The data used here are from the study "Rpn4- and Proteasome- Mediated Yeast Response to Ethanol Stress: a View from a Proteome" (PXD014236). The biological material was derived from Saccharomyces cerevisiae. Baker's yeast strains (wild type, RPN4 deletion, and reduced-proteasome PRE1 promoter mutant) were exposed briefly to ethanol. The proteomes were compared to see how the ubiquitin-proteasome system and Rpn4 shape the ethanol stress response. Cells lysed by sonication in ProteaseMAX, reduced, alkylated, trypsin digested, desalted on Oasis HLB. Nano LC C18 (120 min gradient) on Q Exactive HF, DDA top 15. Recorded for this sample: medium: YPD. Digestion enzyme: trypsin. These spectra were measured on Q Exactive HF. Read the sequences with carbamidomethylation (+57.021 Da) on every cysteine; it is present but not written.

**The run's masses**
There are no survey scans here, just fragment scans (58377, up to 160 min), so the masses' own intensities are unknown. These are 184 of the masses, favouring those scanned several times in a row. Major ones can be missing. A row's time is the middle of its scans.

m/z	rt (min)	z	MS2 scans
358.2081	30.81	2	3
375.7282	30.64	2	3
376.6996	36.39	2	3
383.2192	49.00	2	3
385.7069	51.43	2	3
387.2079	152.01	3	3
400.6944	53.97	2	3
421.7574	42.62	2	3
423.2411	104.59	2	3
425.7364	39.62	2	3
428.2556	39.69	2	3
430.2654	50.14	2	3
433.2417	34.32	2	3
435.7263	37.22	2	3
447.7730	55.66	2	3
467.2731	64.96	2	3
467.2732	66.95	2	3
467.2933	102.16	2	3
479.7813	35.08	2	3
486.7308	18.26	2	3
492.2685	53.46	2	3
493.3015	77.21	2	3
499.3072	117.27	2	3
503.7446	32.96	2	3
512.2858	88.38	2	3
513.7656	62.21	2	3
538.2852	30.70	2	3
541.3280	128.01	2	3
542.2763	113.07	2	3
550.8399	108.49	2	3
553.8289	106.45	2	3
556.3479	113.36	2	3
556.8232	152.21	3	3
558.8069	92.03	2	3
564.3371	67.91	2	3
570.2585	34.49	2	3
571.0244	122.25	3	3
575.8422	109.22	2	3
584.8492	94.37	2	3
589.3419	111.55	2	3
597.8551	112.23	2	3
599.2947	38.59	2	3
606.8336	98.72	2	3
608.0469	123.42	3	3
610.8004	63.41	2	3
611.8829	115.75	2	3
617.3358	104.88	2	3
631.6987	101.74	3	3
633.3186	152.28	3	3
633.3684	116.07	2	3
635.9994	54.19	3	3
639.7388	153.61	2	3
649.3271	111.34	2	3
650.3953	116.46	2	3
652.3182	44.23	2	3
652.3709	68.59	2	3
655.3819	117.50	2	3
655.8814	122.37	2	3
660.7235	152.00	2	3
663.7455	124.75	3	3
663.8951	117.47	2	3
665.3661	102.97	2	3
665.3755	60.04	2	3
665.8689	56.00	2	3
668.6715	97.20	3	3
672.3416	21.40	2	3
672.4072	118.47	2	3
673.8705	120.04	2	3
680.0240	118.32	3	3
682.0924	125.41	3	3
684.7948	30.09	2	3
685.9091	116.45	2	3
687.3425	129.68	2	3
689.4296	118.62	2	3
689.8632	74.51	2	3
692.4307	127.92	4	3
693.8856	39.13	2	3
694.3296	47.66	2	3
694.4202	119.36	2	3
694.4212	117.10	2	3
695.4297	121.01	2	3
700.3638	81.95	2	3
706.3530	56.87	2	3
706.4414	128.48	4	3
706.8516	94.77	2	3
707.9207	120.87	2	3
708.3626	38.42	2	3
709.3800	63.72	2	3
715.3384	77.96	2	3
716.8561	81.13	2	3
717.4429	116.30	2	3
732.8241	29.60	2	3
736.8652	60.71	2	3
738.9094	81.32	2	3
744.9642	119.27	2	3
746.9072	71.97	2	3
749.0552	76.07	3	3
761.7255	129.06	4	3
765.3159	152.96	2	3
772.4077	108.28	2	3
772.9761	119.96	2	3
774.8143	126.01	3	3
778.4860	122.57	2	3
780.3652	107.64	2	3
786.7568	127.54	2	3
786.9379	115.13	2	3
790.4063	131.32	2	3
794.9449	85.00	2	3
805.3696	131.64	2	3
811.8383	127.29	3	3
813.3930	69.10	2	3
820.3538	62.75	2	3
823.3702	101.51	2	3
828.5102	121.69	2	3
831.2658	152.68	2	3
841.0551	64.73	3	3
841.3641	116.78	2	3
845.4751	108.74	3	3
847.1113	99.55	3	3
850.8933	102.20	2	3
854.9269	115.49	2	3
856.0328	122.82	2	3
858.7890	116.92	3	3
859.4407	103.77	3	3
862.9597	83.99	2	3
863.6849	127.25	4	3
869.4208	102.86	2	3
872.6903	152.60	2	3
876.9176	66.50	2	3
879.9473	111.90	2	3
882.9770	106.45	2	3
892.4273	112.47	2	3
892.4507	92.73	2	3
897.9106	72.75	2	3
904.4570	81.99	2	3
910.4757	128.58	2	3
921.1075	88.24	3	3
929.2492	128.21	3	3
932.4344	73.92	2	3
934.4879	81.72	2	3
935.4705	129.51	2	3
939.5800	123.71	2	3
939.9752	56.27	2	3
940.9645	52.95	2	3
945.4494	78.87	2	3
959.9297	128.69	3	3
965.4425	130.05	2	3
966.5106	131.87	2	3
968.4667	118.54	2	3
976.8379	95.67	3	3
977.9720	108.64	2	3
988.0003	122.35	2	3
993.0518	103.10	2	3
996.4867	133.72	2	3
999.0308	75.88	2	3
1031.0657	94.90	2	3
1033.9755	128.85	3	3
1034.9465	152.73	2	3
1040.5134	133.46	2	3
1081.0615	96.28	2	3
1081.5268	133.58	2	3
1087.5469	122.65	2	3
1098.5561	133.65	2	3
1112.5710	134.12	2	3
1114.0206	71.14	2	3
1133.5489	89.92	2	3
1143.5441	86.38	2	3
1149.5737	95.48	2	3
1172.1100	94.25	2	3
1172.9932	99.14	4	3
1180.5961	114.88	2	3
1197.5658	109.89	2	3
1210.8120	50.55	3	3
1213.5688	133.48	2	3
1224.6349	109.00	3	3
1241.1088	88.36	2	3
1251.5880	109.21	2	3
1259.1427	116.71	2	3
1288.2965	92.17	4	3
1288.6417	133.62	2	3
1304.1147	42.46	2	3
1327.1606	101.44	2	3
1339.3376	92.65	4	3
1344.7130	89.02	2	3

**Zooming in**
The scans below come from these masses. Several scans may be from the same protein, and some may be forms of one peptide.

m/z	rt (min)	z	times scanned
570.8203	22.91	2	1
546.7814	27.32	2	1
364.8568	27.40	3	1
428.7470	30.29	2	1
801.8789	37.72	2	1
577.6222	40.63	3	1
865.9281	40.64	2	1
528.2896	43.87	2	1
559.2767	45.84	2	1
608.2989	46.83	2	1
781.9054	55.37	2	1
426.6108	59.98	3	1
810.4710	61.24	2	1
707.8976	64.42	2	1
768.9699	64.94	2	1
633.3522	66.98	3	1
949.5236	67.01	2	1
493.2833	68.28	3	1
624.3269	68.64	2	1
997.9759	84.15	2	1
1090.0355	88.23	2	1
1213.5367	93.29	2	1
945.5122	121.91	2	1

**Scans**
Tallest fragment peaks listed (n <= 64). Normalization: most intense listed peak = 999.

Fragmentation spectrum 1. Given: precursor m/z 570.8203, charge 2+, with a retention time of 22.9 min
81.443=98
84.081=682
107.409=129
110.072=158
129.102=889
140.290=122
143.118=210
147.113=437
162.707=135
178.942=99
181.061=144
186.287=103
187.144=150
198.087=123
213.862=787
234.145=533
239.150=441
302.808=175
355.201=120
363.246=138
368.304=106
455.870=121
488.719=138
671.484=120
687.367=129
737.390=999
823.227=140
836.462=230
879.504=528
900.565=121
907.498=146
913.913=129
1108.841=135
Rank 1: VRPTPGEVASK
Estimated probability: 99%
From: Sister chromatid cohesion protein 1 (MCD1, Q12158)
Fragment matches:
| m/z | ion |
|---|---|
| 147.113 | y1+ |
| 234.145 | y2+ |
| 687.367 | y7+ |
| 737.390 | b7+ |
| 836.462 | b8+ |
| 907.498 | b9+ |
| 129.102 | y1-H2O+ |
| 239.150 | b2-NH3+ |
| 879.504 | a9+ |
| 84.081 | immonium K-NH3 |

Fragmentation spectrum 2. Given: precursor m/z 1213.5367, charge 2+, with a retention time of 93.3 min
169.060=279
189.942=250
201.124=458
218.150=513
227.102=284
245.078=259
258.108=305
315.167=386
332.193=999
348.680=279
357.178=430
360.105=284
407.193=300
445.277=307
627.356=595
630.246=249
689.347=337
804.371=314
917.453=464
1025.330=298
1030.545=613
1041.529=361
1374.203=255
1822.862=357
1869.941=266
Rank 1: FSSGEDQNDDAMVLLDDELNAK
Estimated probability: 90%
From: Endoplasmic reticulum junction formation protein lunapark (LNP1, P38878)
Fragment matches:
| m/z | ion |
|---|---|
| 218.150 | y2+ |
| 332.193 | y3+ |
| 445.277 | y4+ |
| 689.347 | y6+ |
| 804.371 | y7+ |
| 917.453 | y8+ |
| 1030.545 | y9+ |
| 201.124 | y2-NH3+ |
| 315.167 | y3-NH3+ |
| 245.078 | ED internal |
| 357.178 | ELN internal |
| 360.105 | DDE internal |

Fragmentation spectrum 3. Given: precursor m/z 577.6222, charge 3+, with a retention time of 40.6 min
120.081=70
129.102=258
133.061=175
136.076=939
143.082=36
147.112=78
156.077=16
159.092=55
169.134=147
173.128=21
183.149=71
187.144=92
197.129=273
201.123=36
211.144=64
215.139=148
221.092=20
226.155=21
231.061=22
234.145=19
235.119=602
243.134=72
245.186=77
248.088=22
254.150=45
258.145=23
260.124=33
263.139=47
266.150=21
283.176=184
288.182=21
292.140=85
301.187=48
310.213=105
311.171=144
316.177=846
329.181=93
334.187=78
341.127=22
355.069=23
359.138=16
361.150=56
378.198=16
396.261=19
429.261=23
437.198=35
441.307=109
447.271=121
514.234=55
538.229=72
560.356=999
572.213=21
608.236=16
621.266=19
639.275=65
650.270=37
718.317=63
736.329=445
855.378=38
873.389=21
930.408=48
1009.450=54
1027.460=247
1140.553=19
Rank 1: VYGGTILPGHPTCGSSK
Estimated probability: 99%
From: Dihydroxy-acid dehydratase, mitochondrial (ILV3, P39522)
Fragment matches:
| m/z | ion |
|---|---|
| 147.112 | y1+ |
| 234.145 | y2+ |
| 378.198 | y4+ |
| 538.229 | y5+ |
| 639.275 | y6+ |
| 736.329 | y7+ |
| 873.389 | y8+ |
| 437.198 | y8++ |
| 930.408 | y9+ |
| 1027.460 | y10+ |
| 514.234 | y10++ |
| 1140.553 | y11+ |
| 263.139 | b2+ |
| 129.102 | y1-H2O+ |
| 621.266 | y6-H2O+ |
| 718.317 | y7-H2O+ |
| 855.378 | y8-H2O+ |
| 1009.450 | y10-H2O+ |
| 292.140 | PGH internal |
| 329.181 | GGTI internal |
| 341.127 | PTC-H2O internal |
| 359.138 | PTC internal |
| 650.270 | PGHPTC internal |
| 136.076 | immonium Y |

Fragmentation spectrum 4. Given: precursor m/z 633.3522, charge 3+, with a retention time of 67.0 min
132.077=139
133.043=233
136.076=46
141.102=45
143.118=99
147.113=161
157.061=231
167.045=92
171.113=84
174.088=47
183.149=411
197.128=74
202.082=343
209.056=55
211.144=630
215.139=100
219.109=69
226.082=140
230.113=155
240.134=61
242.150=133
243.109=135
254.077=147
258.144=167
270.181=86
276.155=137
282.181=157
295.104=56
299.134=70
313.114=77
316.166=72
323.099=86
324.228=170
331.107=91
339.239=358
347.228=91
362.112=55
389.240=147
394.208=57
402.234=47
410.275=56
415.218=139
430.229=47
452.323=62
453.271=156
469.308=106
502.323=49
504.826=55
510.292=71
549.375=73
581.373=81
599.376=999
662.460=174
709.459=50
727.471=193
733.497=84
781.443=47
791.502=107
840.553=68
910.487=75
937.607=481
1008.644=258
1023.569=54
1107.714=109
Rank 1: SNCSTAGLVAPLKPLIEK
Estimated probability: 99%
From: Aspartate-semialdehyde dehydrogenase (HOM2, P13663)
Fragment matches:
| m/z | ion |
|---|---|
| 147.113 | y1+ |
| 276.155 | y2+ |
| 389.240 | y3+ |
| 502.323 | y4+ |
| 599.376 | y5+ |
| 727.471 | y6+ |
| 840.553 | y7+ |
| 937.607 | y8+ |
| 469.308 | y8++ |
| 1008.644 | y9+ |
| 504.826 | y9++ |
| 1107.714 | y10+ |
| 202.082 | b2+ |
| 362.112 | b3+ |
| 258.144 | y2-H2O+ |
| 709.459 | y6-H2O+ |
| 174.088 | a2+ |
| 230.113 | TAG internal |
| 242.150 | AGL internal |
| 270.181 | GLV internal |
| 282.181 | APL internal |
| 324.228 | PLI internal |
| 339.239 | PLK internal |
| 410.275 | APLK internal |
| 452.323 | LKPL internal |
| 453.271 | PLIE internal |
| 549.375 | PLKPL internal |
| 662.460 | PLKPLI internal |
| 133.043 | immonium C(cam) |

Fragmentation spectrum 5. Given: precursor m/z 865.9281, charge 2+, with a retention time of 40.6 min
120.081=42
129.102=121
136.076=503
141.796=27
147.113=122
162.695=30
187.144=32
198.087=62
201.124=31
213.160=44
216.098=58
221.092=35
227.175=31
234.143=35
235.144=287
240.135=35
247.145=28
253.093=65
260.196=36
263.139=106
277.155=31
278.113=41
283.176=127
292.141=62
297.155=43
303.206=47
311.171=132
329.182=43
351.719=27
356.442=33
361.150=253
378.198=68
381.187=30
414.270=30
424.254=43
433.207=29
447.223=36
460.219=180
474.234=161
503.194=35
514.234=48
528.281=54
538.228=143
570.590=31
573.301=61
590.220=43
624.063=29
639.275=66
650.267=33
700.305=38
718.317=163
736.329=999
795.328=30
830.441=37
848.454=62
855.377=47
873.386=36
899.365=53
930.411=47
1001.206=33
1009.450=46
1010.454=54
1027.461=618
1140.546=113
The same neutral mass as scan 3, in a different charge state and at about the same time. Recurring here: that scan's y5+, y6+, y7+, y8+, y9+, y10+, y10++ and y11+.
Rank 1: VYGGTILPGHPTCGSSK
Estimated probability: 99%
From: Dihydroxy-acid dehydratase, mitochondrial (ILV3, P39522)
Fragment matches:
| m/z | ion |
|---|---|
| 147.113 | y1+ |
| 234.143 | y2+ |
| 378.198 | y4+ |
| 538.228 | y5+ |
| 639.275 | y6+ |
| 736.329 | y7+ |
| 873.386 | y8+ |
| 930.411 | y9+ |
| 1027.461 | y10+ |
| 514.234 | y10++ |
| 1140.546 | y11+ |
| 263.139 | b2+ |
| 129.102 | y1-H2O+ |
| 718.317 | y7-H2O+ |
| 855.377 | y8-H2O+ |
| 1009.450 | y10-H2O+ |
| 460.219 | b5-H2O+ |
| 573.301 | b6-H2O+ |
| 235.144 | a2+ |
| 198.087 | GGT-H2O internal |
| 216.098 | GGT internal |
| 221.092 | YG internal |
| 227.175 | IL internal |
| 278.113 | YGG internal |
| 292.141 | PGH internal |
| 329.182 | GGTI internal |
| 503.194 | PTCGS internal |
| 590.220 | PTCGSS internal |
| 650.267 | PGHPTC internal |
| 136.076 | immonium Y |
| 1010.454 | y10-H2O+ iso1 |

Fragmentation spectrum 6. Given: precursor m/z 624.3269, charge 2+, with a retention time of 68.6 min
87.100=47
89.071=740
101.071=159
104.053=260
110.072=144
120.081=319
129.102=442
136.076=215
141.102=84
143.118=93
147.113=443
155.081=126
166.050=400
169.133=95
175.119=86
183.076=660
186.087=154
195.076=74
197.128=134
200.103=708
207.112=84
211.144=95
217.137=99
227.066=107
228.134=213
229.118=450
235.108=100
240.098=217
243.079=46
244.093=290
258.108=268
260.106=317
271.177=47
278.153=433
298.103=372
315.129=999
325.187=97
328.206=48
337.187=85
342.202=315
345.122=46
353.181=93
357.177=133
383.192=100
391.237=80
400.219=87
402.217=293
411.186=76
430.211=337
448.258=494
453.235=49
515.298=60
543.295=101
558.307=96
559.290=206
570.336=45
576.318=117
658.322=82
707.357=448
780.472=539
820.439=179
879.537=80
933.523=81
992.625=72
Rank 1: AQDLIMQGIMK
Estimated probability: 99%
From: Nicotinate phosphoribosyltransferase (NPT1, P39683)
Fragment matches:
| m/z | ion |
|---|---|
| 147.113 | y1+ |
| 278.153 | y2+ |
| 391.237 | y3+ |
| 448.258 | y4+ |
| 576.318 | y5+ |
| 707.357 | y6+ |
| 820.439 | y7+ |
| 933.523 | y8+ |
| 200.103 | b2+ |
| 315.129 | b3+ |
| 129.102 | y1-H2O+ |
| 559.290 | y5-NH3+ |
| 183.076 | b2-NH3+ |
| 298.103 | b3-NH3+ |
| 411.186 | b4-NH3+ |
| 186.087 | QG internal |
| 229.118 | DL internal |
| 244.093 | QD internal |
| 260.106 | MQ internal |
| 342.202 | DLI internal |
| 357.177 | QDL internal |
| 430.211 | IMQG internal |
| 101.071 | immonium Q |
| 104.053 | immonium M |

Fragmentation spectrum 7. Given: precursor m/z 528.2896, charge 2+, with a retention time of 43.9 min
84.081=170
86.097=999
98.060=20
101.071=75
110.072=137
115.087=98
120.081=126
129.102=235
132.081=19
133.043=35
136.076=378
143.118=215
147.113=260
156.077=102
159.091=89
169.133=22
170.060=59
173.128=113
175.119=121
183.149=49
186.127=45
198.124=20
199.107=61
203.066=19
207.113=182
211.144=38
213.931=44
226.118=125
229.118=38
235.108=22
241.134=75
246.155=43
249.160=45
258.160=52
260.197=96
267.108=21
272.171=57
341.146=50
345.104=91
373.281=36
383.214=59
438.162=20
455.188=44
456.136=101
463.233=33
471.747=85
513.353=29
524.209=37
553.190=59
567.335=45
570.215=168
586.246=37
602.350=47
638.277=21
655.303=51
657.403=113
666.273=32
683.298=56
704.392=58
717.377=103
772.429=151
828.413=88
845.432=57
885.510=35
Rank 1: IPQDNDLIK
Estimated probability: 99%
From: Exportin-1 (CRM1, P30822)
Fragment matches:
| m/z | ion |
|---|---|
| 147.113 | y1+ |
| 260.197 | y2+ |
| 373.281 | y3+ |
| 602.350 | y5+ |
| 717.377 | y6+ |
| 845.432 | y7+ |
| 471.747 | y8++ |
| 211.144 | b2+ |
| 683.298 | b6+ |
| 129.102 | y1-H2O+ |
| 828.413 | y7-NH3+ |
| 463.233 | y8-NH3++ |
| 666.273 | b6-NH3+ |
| 183.149 | a2+ |
| 655.303 | a6+ |
| 341.146 | PQD internal |
| 345.104 | DND internal |
| 455.188 | PQDN internal |
| 570.215 | PQDND internal |
| 84.081 | immonium K-NH3 |
| 86.097 | immonium L/I |
| 101.071 | immonium Q |

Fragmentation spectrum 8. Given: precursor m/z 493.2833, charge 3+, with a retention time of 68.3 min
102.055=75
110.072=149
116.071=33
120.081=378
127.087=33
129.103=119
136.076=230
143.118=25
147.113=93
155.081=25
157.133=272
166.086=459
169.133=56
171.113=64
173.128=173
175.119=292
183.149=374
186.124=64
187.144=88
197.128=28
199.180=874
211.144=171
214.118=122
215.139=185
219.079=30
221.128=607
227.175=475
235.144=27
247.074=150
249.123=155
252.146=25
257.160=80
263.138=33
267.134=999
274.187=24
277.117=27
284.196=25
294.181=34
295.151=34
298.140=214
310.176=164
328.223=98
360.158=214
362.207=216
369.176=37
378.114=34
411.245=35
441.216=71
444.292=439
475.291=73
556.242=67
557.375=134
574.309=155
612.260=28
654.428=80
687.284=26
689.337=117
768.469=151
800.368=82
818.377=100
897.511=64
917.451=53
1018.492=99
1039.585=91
Rank 1: IVPEAAEGGPIGLVR
Estimated probability: 90%
From: Dihydroxy-acid dehydratase, mitochondrial (ILV3, P39522)
Fragment matches:
| m/z | ion |
|---|---|
| 175.119 | y1+ |
| 274.187 | y2+ |
| 444.292 | y4+ |
| 557.375 | y5+ |
| 654.428 | y6+ |
| 768.469 | y8+ |
| 897.511 | y9+ |
| 1039.585 | y11+ |
| 257.160 | y2-NH3+ |
| 102.055 | immonium E |

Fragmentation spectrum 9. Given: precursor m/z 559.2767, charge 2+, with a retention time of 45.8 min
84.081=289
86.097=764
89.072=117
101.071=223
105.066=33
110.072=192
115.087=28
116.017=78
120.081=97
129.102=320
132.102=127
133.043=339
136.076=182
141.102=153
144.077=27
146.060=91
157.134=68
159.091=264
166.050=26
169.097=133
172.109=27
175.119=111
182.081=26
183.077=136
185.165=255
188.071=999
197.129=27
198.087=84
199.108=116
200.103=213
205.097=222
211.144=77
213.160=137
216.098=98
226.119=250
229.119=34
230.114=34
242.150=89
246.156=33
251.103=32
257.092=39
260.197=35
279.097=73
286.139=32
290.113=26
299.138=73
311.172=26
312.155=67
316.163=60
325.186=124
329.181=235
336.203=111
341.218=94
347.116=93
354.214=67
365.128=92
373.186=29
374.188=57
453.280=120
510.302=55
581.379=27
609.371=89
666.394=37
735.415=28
Rank 1: KPQVGVGSCW
Estimated probability: 90%
From: Dihydroxy-acid dehydratase, mitochondrial (ILV3, P39522)
Fragment matches:
| m/z | ion |
|---|---|
| 205.097 | y1+ |
| 365.128 | y2+ |
| 354.214 | b3+ |
| 453.280 | b4+ |
| 510.302 | b5+ |
| 609.371 | b6+ |
| 666.394 | b7+ |
| 347.116 | y2-H2O+ |
| 336.203 | b3-H2O+ |
| 325.186 | b7-NH3++ |
| 735.415 | b8-H2O+ |
| 581.379 | a6+ |
| 84.081 | immonium K-NH3 |
| 101.071 | immonium Q |
| 133.043 | immonium C(cam) |
| 159.091 | immonium W |

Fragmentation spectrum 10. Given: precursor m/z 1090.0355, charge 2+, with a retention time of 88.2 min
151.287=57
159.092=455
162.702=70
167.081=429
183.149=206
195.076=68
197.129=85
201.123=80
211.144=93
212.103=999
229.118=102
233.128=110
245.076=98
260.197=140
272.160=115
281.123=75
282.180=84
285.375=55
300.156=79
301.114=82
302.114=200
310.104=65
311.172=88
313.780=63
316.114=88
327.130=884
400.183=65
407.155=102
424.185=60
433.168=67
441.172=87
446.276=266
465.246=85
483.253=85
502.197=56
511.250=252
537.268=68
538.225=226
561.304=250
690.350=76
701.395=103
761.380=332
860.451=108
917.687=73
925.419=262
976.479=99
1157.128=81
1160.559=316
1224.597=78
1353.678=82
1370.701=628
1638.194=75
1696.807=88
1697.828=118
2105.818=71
Rank 1: LASPNPNDPLANDVAEDWIK
Estimated probability: 99%
From: Ubiquitin-conjugating enzyme E2 13 (UBC13, P52490)
Fragment matches:
| m/z | ion |
|---|---|
| 260.197 | y2+ |
| 446.276 | y3+ |
| 561.304 | y4+ |
| 690.350 | y5+ |
| 761.380 | y6+ |
| 860.451 | y7+ |
| 1160.559 | y10+ |
| 1370.701 | y12+ |
| 1696.807 | y15+ |
| 272.160 | b3+ |
| 483.253 | b5+ |
| 1353.678 | y12-NH3+ |
| 465.246 | b5-H2O+ |
| 282.180 | PLA internal |
| 300.156 | VAE internal |
| 301.114 | AND internal |
| 316.114 | AED internal |
| 327.130 | PND internal |
| 400.183 | ANDV internal |
| 424.185 | PNDP internal |
| 441.172 | NPND internal |
| 502.197 | AEDW internal |
| 511.250 | PLAND internal |
| 537.268 | PNDPL internal |
| 538.225 | PNPND internal |
| 159.092 | immonium W |

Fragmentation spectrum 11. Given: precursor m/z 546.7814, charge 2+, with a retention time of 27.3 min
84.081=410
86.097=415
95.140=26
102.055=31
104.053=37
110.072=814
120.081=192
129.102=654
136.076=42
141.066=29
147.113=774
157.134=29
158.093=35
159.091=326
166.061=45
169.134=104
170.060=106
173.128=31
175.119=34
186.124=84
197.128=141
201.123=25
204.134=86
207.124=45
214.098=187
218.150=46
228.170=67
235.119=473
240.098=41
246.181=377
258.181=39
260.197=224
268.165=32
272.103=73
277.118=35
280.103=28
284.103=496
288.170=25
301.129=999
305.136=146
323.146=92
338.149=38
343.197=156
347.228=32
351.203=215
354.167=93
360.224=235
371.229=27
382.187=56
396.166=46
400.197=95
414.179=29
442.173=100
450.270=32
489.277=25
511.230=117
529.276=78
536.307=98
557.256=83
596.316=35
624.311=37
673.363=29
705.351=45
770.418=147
Rank 1: ANHPHFELK
Estimated probability: 98%
From: Aspartate-semialdehyde dehydrogenase (HOM2, P13663)
Fragment matches:
| m/z | ion |
|---|---|
| 147.113 | y1+ |
| 260.197 | y2+ |
| 536.307 | y4+ |
| 673.363 | y5+ |
| 770.418 | y6+ |
| 323.146 | b3+ |
| 557.256 | b5+ |
| 129.102 | y1-H2O+ |
| 371.229 | y3-H2O+ |
| 305.136 | b3-H2O+ |
| 158.093 | a2+ |
| 382.187 | PHF internal |
| 396.166 | HFE-H2O internal |
| 414.179 | HFE internal |
| 511.230 | PHFE internal |
| 624.311 | PHFEL internal |
| 84.081 | immonium K-NH3 |
| 86.097 | immonium L/I |
| 102.055 | immonium E |
| 110.072 | immonium H |
| 120.081 | immonium F |

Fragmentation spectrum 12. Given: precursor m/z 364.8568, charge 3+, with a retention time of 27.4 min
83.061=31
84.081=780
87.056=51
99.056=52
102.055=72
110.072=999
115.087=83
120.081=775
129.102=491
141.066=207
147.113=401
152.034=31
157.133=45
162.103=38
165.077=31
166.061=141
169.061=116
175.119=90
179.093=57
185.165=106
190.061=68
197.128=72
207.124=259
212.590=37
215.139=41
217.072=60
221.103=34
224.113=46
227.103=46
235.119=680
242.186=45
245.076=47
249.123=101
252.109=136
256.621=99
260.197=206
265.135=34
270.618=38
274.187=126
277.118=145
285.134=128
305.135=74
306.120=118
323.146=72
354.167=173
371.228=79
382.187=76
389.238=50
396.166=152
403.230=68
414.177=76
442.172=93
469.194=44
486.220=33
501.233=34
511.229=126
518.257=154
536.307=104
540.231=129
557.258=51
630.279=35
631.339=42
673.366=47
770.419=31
The same neutral mass as scan 11, in a different charge state and at about the same time. The peaks in common include that scan's b3+, b5+, y1+, y2+, y4+, y5+ and y6+.
Rank 1: ANHPHFELK
Estimated probability: 99%
From: Aspartate-semialdehyde dehydrogenase (HOM2, P13663)
Fragment matches:
| m/z | ion |
|---|---|
| 147.113 | y1+ |
| 260.197 | y2+ |
| 389.238 | y3+ |
| 536.307 | y4+ |
| 673.366 | y5+ |
| 770.419 | y6+ |
| 323.146 | b3+ |
| 557.258 | b5+ |
| 129.102 | y1-H2O+ |
| 242.186 | y2-H2O+ |
| 371.228 | y3-H2O+ |
| 169.061 | b2-NH3+ |
| 305.135 | b3-H2O+ |
| 306.120 | b3-NH3+ |
| 540.231 | b5-NH3+ |
| 270.618 | b5-NH3++ |
| 382.187 | PHF internal |
| 396.166 | HFE-H2O internal |
| 414.177 | HFE internal |
| 486.220 | NHPH internal |
| 511.229 | PHFE internal |
| 84.081 | immonium K-NH3 |
| 87.056 | immonium N |
| 102.055 | immonium E |
| 110.072 | immonium H |
| 120.081 | immonium F |

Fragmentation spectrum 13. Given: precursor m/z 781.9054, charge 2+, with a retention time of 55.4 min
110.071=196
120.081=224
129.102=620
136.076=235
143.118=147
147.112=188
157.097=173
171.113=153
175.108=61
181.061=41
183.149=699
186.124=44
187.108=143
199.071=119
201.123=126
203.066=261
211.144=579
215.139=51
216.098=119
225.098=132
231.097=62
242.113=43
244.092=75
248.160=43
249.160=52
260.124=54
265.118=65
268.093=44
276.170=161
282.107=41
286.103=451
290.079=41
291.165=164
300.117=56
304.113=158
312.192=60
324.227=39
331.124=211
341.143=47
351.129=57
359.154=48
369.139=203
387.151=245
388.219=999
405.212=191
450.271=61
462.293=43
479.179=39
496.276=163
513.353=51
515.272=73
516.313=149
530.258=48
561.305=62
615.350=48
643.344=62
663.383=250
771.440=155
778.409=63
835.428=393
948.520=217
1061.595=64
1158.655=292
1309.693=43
Rank 1: SDTTPLIGDFKPSGK
Estimated probability: 99%
From: Dihydroxy-acid dehydratase, mitochondrial (ILV3, P39522)
Fragment matches:
| m/z | ion |
|---|---|
| 147.112 | y1+ |
| 291.165 | y3+ |
| 388.219 | y4+ |
| 516.313 | y5+ |
| 663.383 | y6+ |
| 778.409 | y7+ |
| 835.428 | y8+ |
| 948.520 | y9+ |
| 1061.595 | y10+ |
| 1158.655 | y11+ |
| 203.066 | b2+ |
| 304.113 | b3+ |
| 129.102 | y1-H2O+ |
| 186.124 | y2-H2O+ |
| 187.108 | y2-NH3+ |
| 286.103 | b3-H2O+ |
| 387.151 | b4-H2O+ |
| 143.118 | IG-CO internal |
| 171.113 | IG internal |
| 183.149 | PL-CO internal |
| 211.144 | PL internal |
| 242.113 | PSG internal |
| 276.170 | FK internal |
| 312.192 | TPL internal |
| 324.227 | PLI internal |
| 496.276 | PLIGD internal |
| 643.344 | PLIGDF internal |
| 120.081 | immonium F |

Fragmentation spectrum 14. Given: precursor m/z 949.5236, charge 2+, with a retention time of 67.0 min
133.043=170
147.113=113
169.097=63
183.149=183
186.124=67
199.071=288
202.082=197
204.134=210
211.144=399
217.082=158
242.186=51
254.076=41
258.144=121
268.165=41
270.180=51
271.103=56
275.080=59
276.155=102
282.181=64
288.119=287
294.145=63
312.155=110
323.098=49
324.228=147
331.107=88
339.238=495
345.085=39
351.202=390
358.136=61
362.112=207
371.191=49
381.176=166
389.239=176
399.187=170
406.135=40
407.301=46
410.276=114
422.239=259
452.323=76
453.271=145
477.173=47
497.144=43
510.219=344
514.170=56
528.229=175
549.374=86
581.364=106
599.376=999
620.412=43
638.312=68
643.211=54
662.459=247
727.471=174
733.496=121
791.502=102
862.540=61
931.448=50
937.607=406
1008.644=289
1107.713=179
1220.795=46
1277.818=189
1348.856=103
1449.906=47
Same neutral mass as scan 4, in a different charge state and at about the same time. The peaks in common include scan 4's y1+, y2+, y3+, y5+, y6+, y8+, y9+ and y10+.
Rank 1: SNCSTAGLVAPLKPLIEK
Estimated probability: 99%
From: Aspartate-semialdehyde dehydrogenase (HOM2, P13663)
Fragment matches:
| m/z | ion |
|---|---|
| 147.113 | y1+ |
| 276.155 | y2+ |
| 389.239 | y3+ |
| 599.376 | y5+ |
| 727.471 | y6+ |
| 937.607 | y8+ |
| 1008.644 | y9+ |
| 1107.713 | y10+ |
| 1220.795 | y11+ |
| 1277.818 | y12+ |
| 1348.856 | y13+ |
| 1449.906 | y14+ |
| 202.082 | b2+ |
| 362.112 | b3+ |
| 258.144 | y2-H2O+ |
| 581.364 | y5-H2O+ |
| 345.085 | b3-NH3+ |
| 268.165 | VAP internal |
| 270.180 | GLV internal |
| 282.181 | APL internal |
| 324.228 | PLI internal |
| 339.238 | PLK internal |
| 410.276 | APLK internal |
| 452.323 | LKPL internal |
| 453.271 | PLIE internal |
| 549.374 | PLKPL internal |
| 662.459 | PLKPLI internal |
| 133.043 | immonium C(cam) |

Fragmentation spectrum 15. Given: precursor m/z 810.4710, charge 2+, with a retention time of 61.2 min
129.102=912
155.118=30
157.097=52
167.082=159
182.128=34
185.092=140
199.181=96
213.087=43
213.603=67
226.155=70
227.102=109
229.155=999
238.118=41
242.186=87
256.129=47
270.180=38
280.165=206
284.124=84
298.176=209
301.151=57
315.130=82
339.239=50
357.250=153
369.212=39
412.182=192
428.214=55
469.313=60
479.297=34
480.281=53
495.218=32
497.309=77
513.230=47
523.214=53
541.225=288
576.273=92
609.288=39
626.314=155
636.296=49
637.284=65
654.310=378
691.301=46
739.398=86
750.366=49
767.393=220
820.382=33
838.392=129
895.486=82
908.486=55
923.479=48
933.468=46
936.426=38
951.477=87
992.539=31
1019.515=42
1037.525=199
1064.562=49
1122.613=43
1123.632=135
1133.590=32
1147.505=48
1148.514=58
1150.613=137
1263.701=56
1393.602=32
Rank 1: KAPSLPEGQEIIKPL
Estimated probability: 90%
From: Dihydroxy-acid dehydratase, mitochondrial (ILV3, P39522)
Fragment matches:
| m/z | ion |
|---|---|
| 229.155 | y2+ |
| 357.250 | y3+ |
| 1123.632 | y10+ |
| 497.309 | b5+ |
| 908.486 | b9+ |
| 1037.525 | b10+ |
| 1150.613 | b11+ |
| 1263.701 | b12+ |
| 339.239 | y3-H2O+ |
| 182.128 | b2-H2O+ |
| 280.165 | b3-NH3+ |
| 479.297 | b5-H2O+ |
| 480.281 | b5-NH3+ |
| 1019.515 | b10-H2O+ |
| 1133.590 | b11-NH3+ |
| 469.313 | a5+ |
| 1122.613 | a11+ |
| 238.118 | APS-H2O internal |
| 256.129 | APS internal |
| 284.124 | PEG internal |
| 298.176 | PSL internal |
| 315.130 | EGQ internal |
| 369.212 | APSL internal |
| 412.182 | PEGQ internal |
| 428.214 | GQEI internal |
| 541.225 | PEGQE internal |
| 654.310 | PEGQEI internal |

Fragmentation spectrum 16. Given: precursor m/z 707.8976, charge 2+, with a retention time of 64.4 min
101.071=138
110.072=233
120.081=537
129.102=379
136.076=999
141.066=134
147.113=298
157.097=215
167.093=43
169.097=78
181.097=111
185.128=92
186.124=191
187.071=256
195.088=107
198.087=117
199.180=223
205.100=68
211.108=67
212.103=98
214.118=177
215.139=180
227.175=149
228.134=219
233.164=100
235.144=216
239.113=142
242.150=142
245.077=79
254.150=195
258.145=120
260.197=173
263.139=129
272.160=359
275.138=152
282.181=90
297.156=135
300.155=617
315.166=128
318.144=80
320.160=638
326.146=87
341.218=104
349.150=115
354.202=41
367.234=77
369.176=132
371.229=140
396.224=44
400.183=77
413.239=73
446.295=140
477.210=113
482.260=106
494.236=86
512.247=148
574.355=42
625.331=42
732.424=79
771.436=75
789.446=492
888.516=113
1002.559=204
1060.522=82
Rank 1: ADLINVGGTQSVIK
Estimated probability: 99%
From: Dihydroxy-acid dehydratase, mitochondrial (ILV3, P39522)
Fragment matches:
| m/z | ion |
|---|---|
| 147.113 | y1+ |
| 260.197 | y2+ |
| 446.295 | y4+ |
| 574.355 | y5+ |
| 732.424 | y7+ |
| 789.446 | y8+ |
| 888.516 | y9+ |
| 1002.559 | y10+ |
| 187.071 | b2+ |
| 300.155 | b3+ |
| 413.239 | b4+ |
| 129.102 | y1-H2O+ |
| 771.436 | y8-H2O+ |
| 272.160 | a3+ |
| 214.118 | VGG internal |
| 297.156 | QSV-H2O internal |
| 315.166 | QSV internal |
| 341.218 | LIN internal |
| 101.071 | immonium Q |

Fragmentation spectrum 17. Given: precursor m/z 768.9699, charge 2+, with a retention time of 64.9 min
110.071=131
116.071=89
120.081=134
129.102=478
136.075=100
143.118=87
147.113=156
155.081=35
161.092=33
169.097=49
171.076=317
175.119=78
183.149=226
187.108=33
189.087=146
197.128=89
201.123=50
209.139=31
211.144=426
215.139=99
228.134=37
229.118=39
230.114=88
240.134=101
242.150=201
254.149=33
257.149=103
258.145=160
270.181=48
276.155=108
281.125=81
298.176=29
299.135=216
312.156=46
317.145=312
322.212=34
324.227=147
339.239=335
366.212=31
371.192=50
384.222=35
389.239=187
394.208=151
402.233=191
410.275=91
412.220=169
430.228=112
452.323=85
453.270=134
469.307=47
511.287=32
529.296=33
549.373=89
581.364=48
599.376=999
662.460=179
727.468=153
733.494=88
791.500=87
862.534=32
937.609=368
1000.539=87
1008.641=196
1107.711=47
Relative to scan 14, the neutral mass is about 361.11 Da lighter. The peaks in common include that scan's y1+, y2+, y3+, y5+, y6+, y8+, y9+ and y10+.
Rank 1: STAGLVAPLKPLIEK
Estimated probability: 99%
From: Aspartate-semialdehyde dehydrogenase (HOM2, P13663)
Fragment matches:
| m/z | ion |
|---|---|
| 147.113 | y1+ |
| 276.155 | y2+ |
| 389.239 | y3+ |
| 599.376 | y5+ |
| 727.468 | y6+ |
| 937.609 | y8+ |
| 469.307 | y8++ |
| 1008.641 | y9+ |
| 1107.711 | y10+ |
| 189.087 | b2+ |
| 317.145 | b4+ |
| 430.228 | b5+ |
| 529.296 | b6+ |
| 129.102 | y1-H2O+ |
| 258.145 | y2-H2O+ |
| 581.364 | y5-H2O+ |
| 171.076 | b2-H2O+ |
| 299.135 | b4-H2O+ |
| 412.220 | b5-H2O+ |
| 511.287 | b6-H2O+ |
| 161.092 | a2+ |
| 402.233 | a5+ |
| 169.097 | AP internal |
| 183.149 | PL-CO internal |
| 211.144 | PL internal |
| 230.114 | TAG internal |
| 242.150 | AGL internal |
| 270.181 | GLV internal |
| 324.227 | PLI internal |
| 339.239 | PLK internal |
| 410.275 | APLK internal |
| 452.323 | LKPL internal |
| 453.270 | PLIE internal |
| 549.373 | PLKPL internal |
| 662.460 | PLKPLI internal |

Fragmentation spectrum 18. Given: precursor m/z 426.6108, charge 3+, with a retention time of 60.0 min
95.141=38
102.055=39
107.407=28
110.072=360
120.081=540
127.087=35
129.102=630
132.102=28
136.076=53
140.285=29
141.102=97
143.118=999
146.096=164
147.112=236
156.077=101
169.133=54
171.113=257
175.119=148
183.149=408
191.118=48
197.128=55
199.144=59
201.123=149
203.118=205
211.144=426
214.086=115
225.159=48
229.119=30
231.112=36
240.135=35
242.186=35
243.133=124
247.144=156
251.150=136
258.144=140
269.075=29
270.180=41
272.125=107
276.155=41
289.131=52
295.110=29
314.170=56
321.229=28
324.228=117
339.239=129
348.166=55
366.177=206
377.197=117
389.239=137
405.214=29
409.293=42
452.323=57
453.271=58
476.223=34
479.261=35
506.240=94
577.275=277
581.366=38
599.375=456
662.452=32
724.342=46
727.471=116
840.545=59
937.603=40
Relative to scan 17, this peptide measures about 259.11 Da lighter. Shared peaks include scan 17's y1+, y2+, y3+, y5+, y6+ and y8+. Moved by the same mass: that scan's b5+ to 171.113 (b2+ here), b6+ to 270.180 (b3+ here).
Rank 1: GLVAPLKPLIEK
Estimated probability: 99%
From: Aspartate-semialdehyde dehydrogenase (HOM2, P13663)
Fragment matches:
| m/z | ion |
|---|---|
| 147.112 | y1+ |
| 276.155 | y2+ |
| 389.239 | y3+ |
| 599.375 | y5+ |
| 727.471 | y6+ |
| 840.545 | y7+ |
| 937.603 | y8+ |
| 171.113 | b2+ |
| 270.180 | b3+ |
| 129.102 | y1-H2O+ |
| 258.144 | y2-H2O+ |
| 581.366 | y5-H2O+ |
| 143.118 | a2+ |
| 242.186 | a3+ |
| 324.228 | PLI internal |
| 339.239 | PLK internal |
| 452.323 | LKPL internal |
| 453.271 | PLIE internal |
| 102.055 | immonium E |

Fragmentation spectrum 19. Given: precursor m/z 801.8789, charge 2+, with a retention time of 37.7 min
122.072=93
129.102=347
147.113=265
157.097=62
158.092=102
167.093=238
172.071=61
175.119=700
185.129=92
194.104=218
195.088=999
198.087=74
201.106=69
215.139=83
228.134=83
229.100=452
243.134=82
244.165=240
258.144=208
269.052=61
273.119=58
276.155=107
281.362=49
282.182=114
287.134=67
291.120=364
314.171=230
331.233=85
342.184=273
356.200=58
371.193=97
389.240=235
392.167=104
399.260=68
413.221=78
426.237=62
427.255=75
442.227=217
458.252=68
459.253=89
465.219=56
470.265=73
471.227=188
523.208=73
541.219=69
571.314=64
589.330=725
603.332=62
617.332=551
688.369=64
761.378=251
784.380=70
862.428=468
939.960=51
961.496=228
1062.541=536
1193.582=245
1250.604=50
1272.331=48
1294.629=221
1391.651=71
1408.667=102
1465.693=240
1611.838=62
Rank 1: HGNTMTVTGDTLAER
Estimated probability: 99%
From: Dihydroxy-acid dehydratase, mitochondrial (ILV3, P39522)
Fragment matches:
| m/z | ion |
|---|---|
| 175.119 | y1+ |
| 589.330 | y5+ |
| 761.378 | y7+ |
| 862.428 | y8+ |
| 961.496 | y9+ |
| 1062.541 | y10+ |
| 1193.582 | y11+ |
| 1294.629 | y12+ |
| 1408.667 | y13+ |
| 1465.693 | y14+ |
| 195.088 | b2+ |
| 541.219 | b5+ |
| 158.092 | y1-NH3+ |
| 287.134 | y2-NH3+ |
| 571.314 | y5-H2O+ |
| 1391.651 | y13-NH3+ |
| 291.120 | b3-H2O+ |
| 392.167 | b4-H2O+ |
| 523.208 | b5-H2O+ |
| 167.093 | a2+ |
| 172.071 | GN internal |
| 185.129 | LA internal |
| 215.139 | TL internal |
| 258.144 | VTG internal |
| 273.119 | GNT internal |
| 314.171 | LAE internal |

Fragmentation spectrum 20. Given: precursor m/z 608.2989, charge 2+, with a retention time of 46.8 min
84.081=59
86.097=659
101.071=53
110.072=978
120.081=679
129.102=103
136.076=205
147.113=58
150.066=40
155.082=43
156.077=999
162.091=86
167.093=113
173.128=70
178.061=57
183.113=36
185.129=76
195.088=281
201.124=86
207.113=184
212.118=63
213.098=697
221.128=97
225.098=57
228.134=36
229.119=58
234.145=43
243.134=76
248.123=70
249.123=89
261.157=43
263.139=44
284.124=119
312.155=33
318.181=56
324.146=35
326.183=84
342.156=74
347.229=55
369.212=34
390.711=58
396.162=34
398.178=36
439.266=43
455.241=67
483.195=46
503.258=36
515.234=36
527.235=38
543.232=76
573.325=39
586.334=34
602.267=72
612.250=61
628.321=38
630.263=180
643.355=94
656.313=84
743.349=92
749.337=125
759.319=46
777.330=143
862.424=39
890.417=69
Rank 1: FSGGSHGFLIGH
Estimated probability: 99%
From: Dihydroxy-acid dehydratase, mitochondrial (ILV3, P39522)
Fragment matches:
| m/z | ion |
|---|---|
| 156.077 | y1+ |
| 213.098 | y2+ |
| 326.183 | y3+ |
| 439.266 | y4+ |
| 586.334 | y5+ |
| 643.355 | y6+ |
| 390.711 | y7++ |
| 630.263 | b7+ |
| 777.330 | b8+ |
| 890.417 | b9+ |
| 195.088 | y2-H2O+ |
| 612.250 | b7-H2O+ |
| 759.319 | b8-H2O+ |
| 207.113 | a2+ |
| 602.267 | a7+ |
| 749.337 | a8+ |
| 862.424 | a9+ |
| 225.098 | SH internal |
| 318.181 | GFL internal |
| 342.156 | HGF internal |
| 455.241 | HGFL internal |
| 86.097 | immonium L/I |
| 110.072 | immonium H |
| 120.081 | immonium F |

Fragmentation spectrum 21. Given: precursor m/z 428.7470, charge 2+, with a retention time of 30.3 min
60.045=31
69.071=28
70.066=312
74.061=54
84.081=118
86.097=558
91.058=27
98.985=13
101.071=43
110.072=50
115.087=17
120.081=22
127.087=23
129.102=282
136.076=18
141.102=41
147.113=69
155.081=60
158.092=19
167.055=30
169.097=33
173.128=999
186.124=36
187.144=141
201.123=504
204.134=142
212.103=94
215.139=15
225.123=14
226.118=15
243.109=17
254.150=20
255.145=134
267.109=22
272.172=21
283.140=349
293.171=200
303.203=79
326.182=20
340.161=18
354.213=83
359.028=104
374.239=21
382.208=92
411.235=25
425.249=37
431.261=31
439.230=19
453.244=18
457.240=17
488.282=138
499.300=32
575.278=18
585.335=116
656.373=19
Rank 1: SLAPGGAVGK
Estimated probability: 99%
From: Dihydroxy-acid dehydratase, mitochondrial (ILV3, P39522)
Fragment matches:
| m/z | ion |
|---|---|
| 147.113 | y1+ |
| 204.134 | y2+ |
| 303.203 | y3+ |
| 374.239 | y4+ |
| 431.261 | y5+ |
| 488.282 | y6+ |
| 585.335 | y7+ |
| 293.171 | y7++ |
| 656.373 | y8+ |
| 201.123 | b2+ |
| 129.102 | y1-H2O+ |
| 186.124 | y2-H2O+ |
| 254.150 | b3-H2O+ |
| 60.045 | a1+ |
| 173.128 | a2+ |
| 127.087 | PG-CO internal |
| 141.102 | AP-CO internal |
| 155.081 | PG internal |
| 169.097 | AP internal |
| 212.103 | PGG internal |
| 226.118 | APG internal |
| 283.140 | APGG internal |
| 382.208 | PGGAV internal |
| 439.230 | PGGAVG internal |
| 70.066 | immonium P |
| 84.081 | immonium K-NH3 |
| 86.097 | immonium L/I |

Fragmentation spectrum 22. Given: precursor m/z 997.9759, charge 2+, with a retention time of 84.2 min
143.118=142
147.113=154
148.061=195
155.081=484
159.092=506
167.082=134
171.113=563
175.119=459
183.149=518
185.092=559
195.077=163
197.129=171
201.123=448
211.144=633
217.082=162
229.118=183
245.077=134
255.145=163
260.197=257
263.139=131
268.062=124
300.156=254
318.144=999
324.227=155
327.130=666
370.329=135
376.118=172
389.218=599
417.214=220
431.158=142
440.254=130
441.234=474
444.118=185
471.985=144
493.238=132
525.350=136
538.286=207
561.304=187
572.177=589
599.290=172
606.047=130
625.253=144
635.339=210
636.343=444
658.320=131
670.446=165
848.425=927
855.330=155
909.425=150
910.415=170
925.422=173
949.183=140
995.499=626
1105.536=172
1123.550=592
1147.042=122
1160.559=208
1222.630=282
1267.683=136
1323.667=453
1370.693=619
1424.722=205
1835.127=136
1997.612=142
Against scan 10, this peptide measures about 184.12 Da lighter. Recurring here: scan 10's y2+, y4+, y10+ and y12+.
Rank 1: SPNPNDPLANDVAEDWIK
Estimated probability: 85%
From: Ubiquitin-conjugating enzyme E2 13 (UBC13, P52490)
Fragment matches:
| m/z | ion |
|---|---|
| 147.113 | y1+ |
| 260.197 | y2+ |
| 561.304 | y4+ |
| 1160.559 | y10+ |
| 1370.693 | y12+ |
| 185.092 | b2+ |
| 625.253 | b6+ |
| 167.082 | b2-H2O+ |
| 159.092 | immonium W |

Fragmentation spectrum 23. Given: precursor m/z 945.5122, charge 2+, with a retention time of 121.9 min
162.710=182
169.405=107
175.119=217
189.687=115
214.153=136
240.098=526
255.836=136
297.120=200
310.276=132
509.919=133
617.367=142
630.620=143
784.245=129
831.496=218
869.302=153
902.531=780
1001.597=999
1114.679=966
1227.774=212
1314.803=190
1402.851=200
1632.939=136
Rank 1: EQGSSSSLIVATLESLLR
Estimated probability: 99%
From: Exportin-1 (CRM1, P30822)
Fragment matches:
| m/z | ion |
|---|---|
| 175.119 | y1+ |
| 617.367 | y5+ |
| 831.496 | y7+ |
| 902.531 | y8+ |
| 1001.597 | y9+ |
| 1114.679 | y10+ |
| 1227.774 | y11+ |
| 1314.803 | y12+ |
| 1632.939 | y16+ |
| 240.098 | b2-H2O+ |
| 297.120 | b3-H2O+ |

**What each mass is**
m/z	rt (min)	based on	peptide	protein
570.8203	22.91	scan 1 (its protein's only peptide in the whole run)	VRPTPGEVASK	MCD1 (rests on one peptide)
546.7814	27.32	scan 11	ANHPHFELK	HOM2
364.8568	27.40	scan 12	ANHPHFELK	HOM2
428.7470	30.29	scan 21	SLAPGGAVGK	ILV3
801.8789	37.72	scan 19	HGNTMTVTGDTLAER	ILV3
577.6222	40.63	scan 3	VYGGTILPGHPTCGSSK	ILV3
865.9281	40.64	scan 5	VYGGTILPGHPTCGSSK	ILV3
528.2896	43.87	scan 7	IPQDNDLIK	CRM1
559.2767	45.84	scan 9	KPQVGVGSCW	ILV3
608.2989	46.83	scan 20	FSGGSHGFLIGH	ILV3
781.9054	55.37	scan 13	SDTTPLIGDFKPSGK	ILV3
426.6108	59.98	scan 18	GLVAPLKPLIEK	HOM2
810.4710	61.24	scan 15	KAPSLPEGQEIIKPL	ILV3
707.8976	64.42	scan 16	ADLINVGGTQSVIK	ILV3
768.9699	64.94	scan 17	STAGLVAPLKPLIEK	HOM2
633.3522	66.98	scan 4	SNCSTAGLVAPLKPLIEK	HOM2
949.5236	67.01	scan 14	SNCSTAGLVAPLKPLIEK	HOM2
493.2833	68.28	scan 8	IVPEAAEGGPIGLVR	ILV3
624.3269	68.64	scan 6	AQDLIMQGIMK	NPT1
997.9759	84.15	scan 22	SPNPNDPLANDVAEDWIK	UBC13
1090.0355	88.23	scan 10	LASPNPNDPLANDVAEDWIK	UBC13
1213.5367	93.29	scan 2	FSSGEDQNDDAMVLLDDELNAK	LNP1
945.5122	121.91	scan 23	EQGSSSSLIVATLESLLR	CRM1

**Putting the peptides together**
- Scans 3, 5, 8, 9, 13, 15, 16, 19, 20 and 21: 9 peptides of Dihydroxy-acid dehydratase, mitochondrial (ILV3, P39522). These scans cover residues 55-64, 164-180, 324-338, 342-355, 364-378, 381-395, 411-420 and 499-525 of its 585 residues.
- Scans 4, 11, 12, 14, 17 and 18: 4 peptides of Aspartate-semialdehyde dehydrogenase (HOM2, P13663). These scans cover residues 25-33 and 154-171 of its 365 residues.
- Scans 7 and 23: 2 peptides of Exportin-1 (CRM1, P30822). These scans cover residues 202-219 and 264-272 of its 1084 residues.
- Scans 10 and 22: 2 peptides of Ubiquitin-conjugating enzyme E2 13 (UBC13, P52490). These scans cover residues 112-131 of its 153 residues.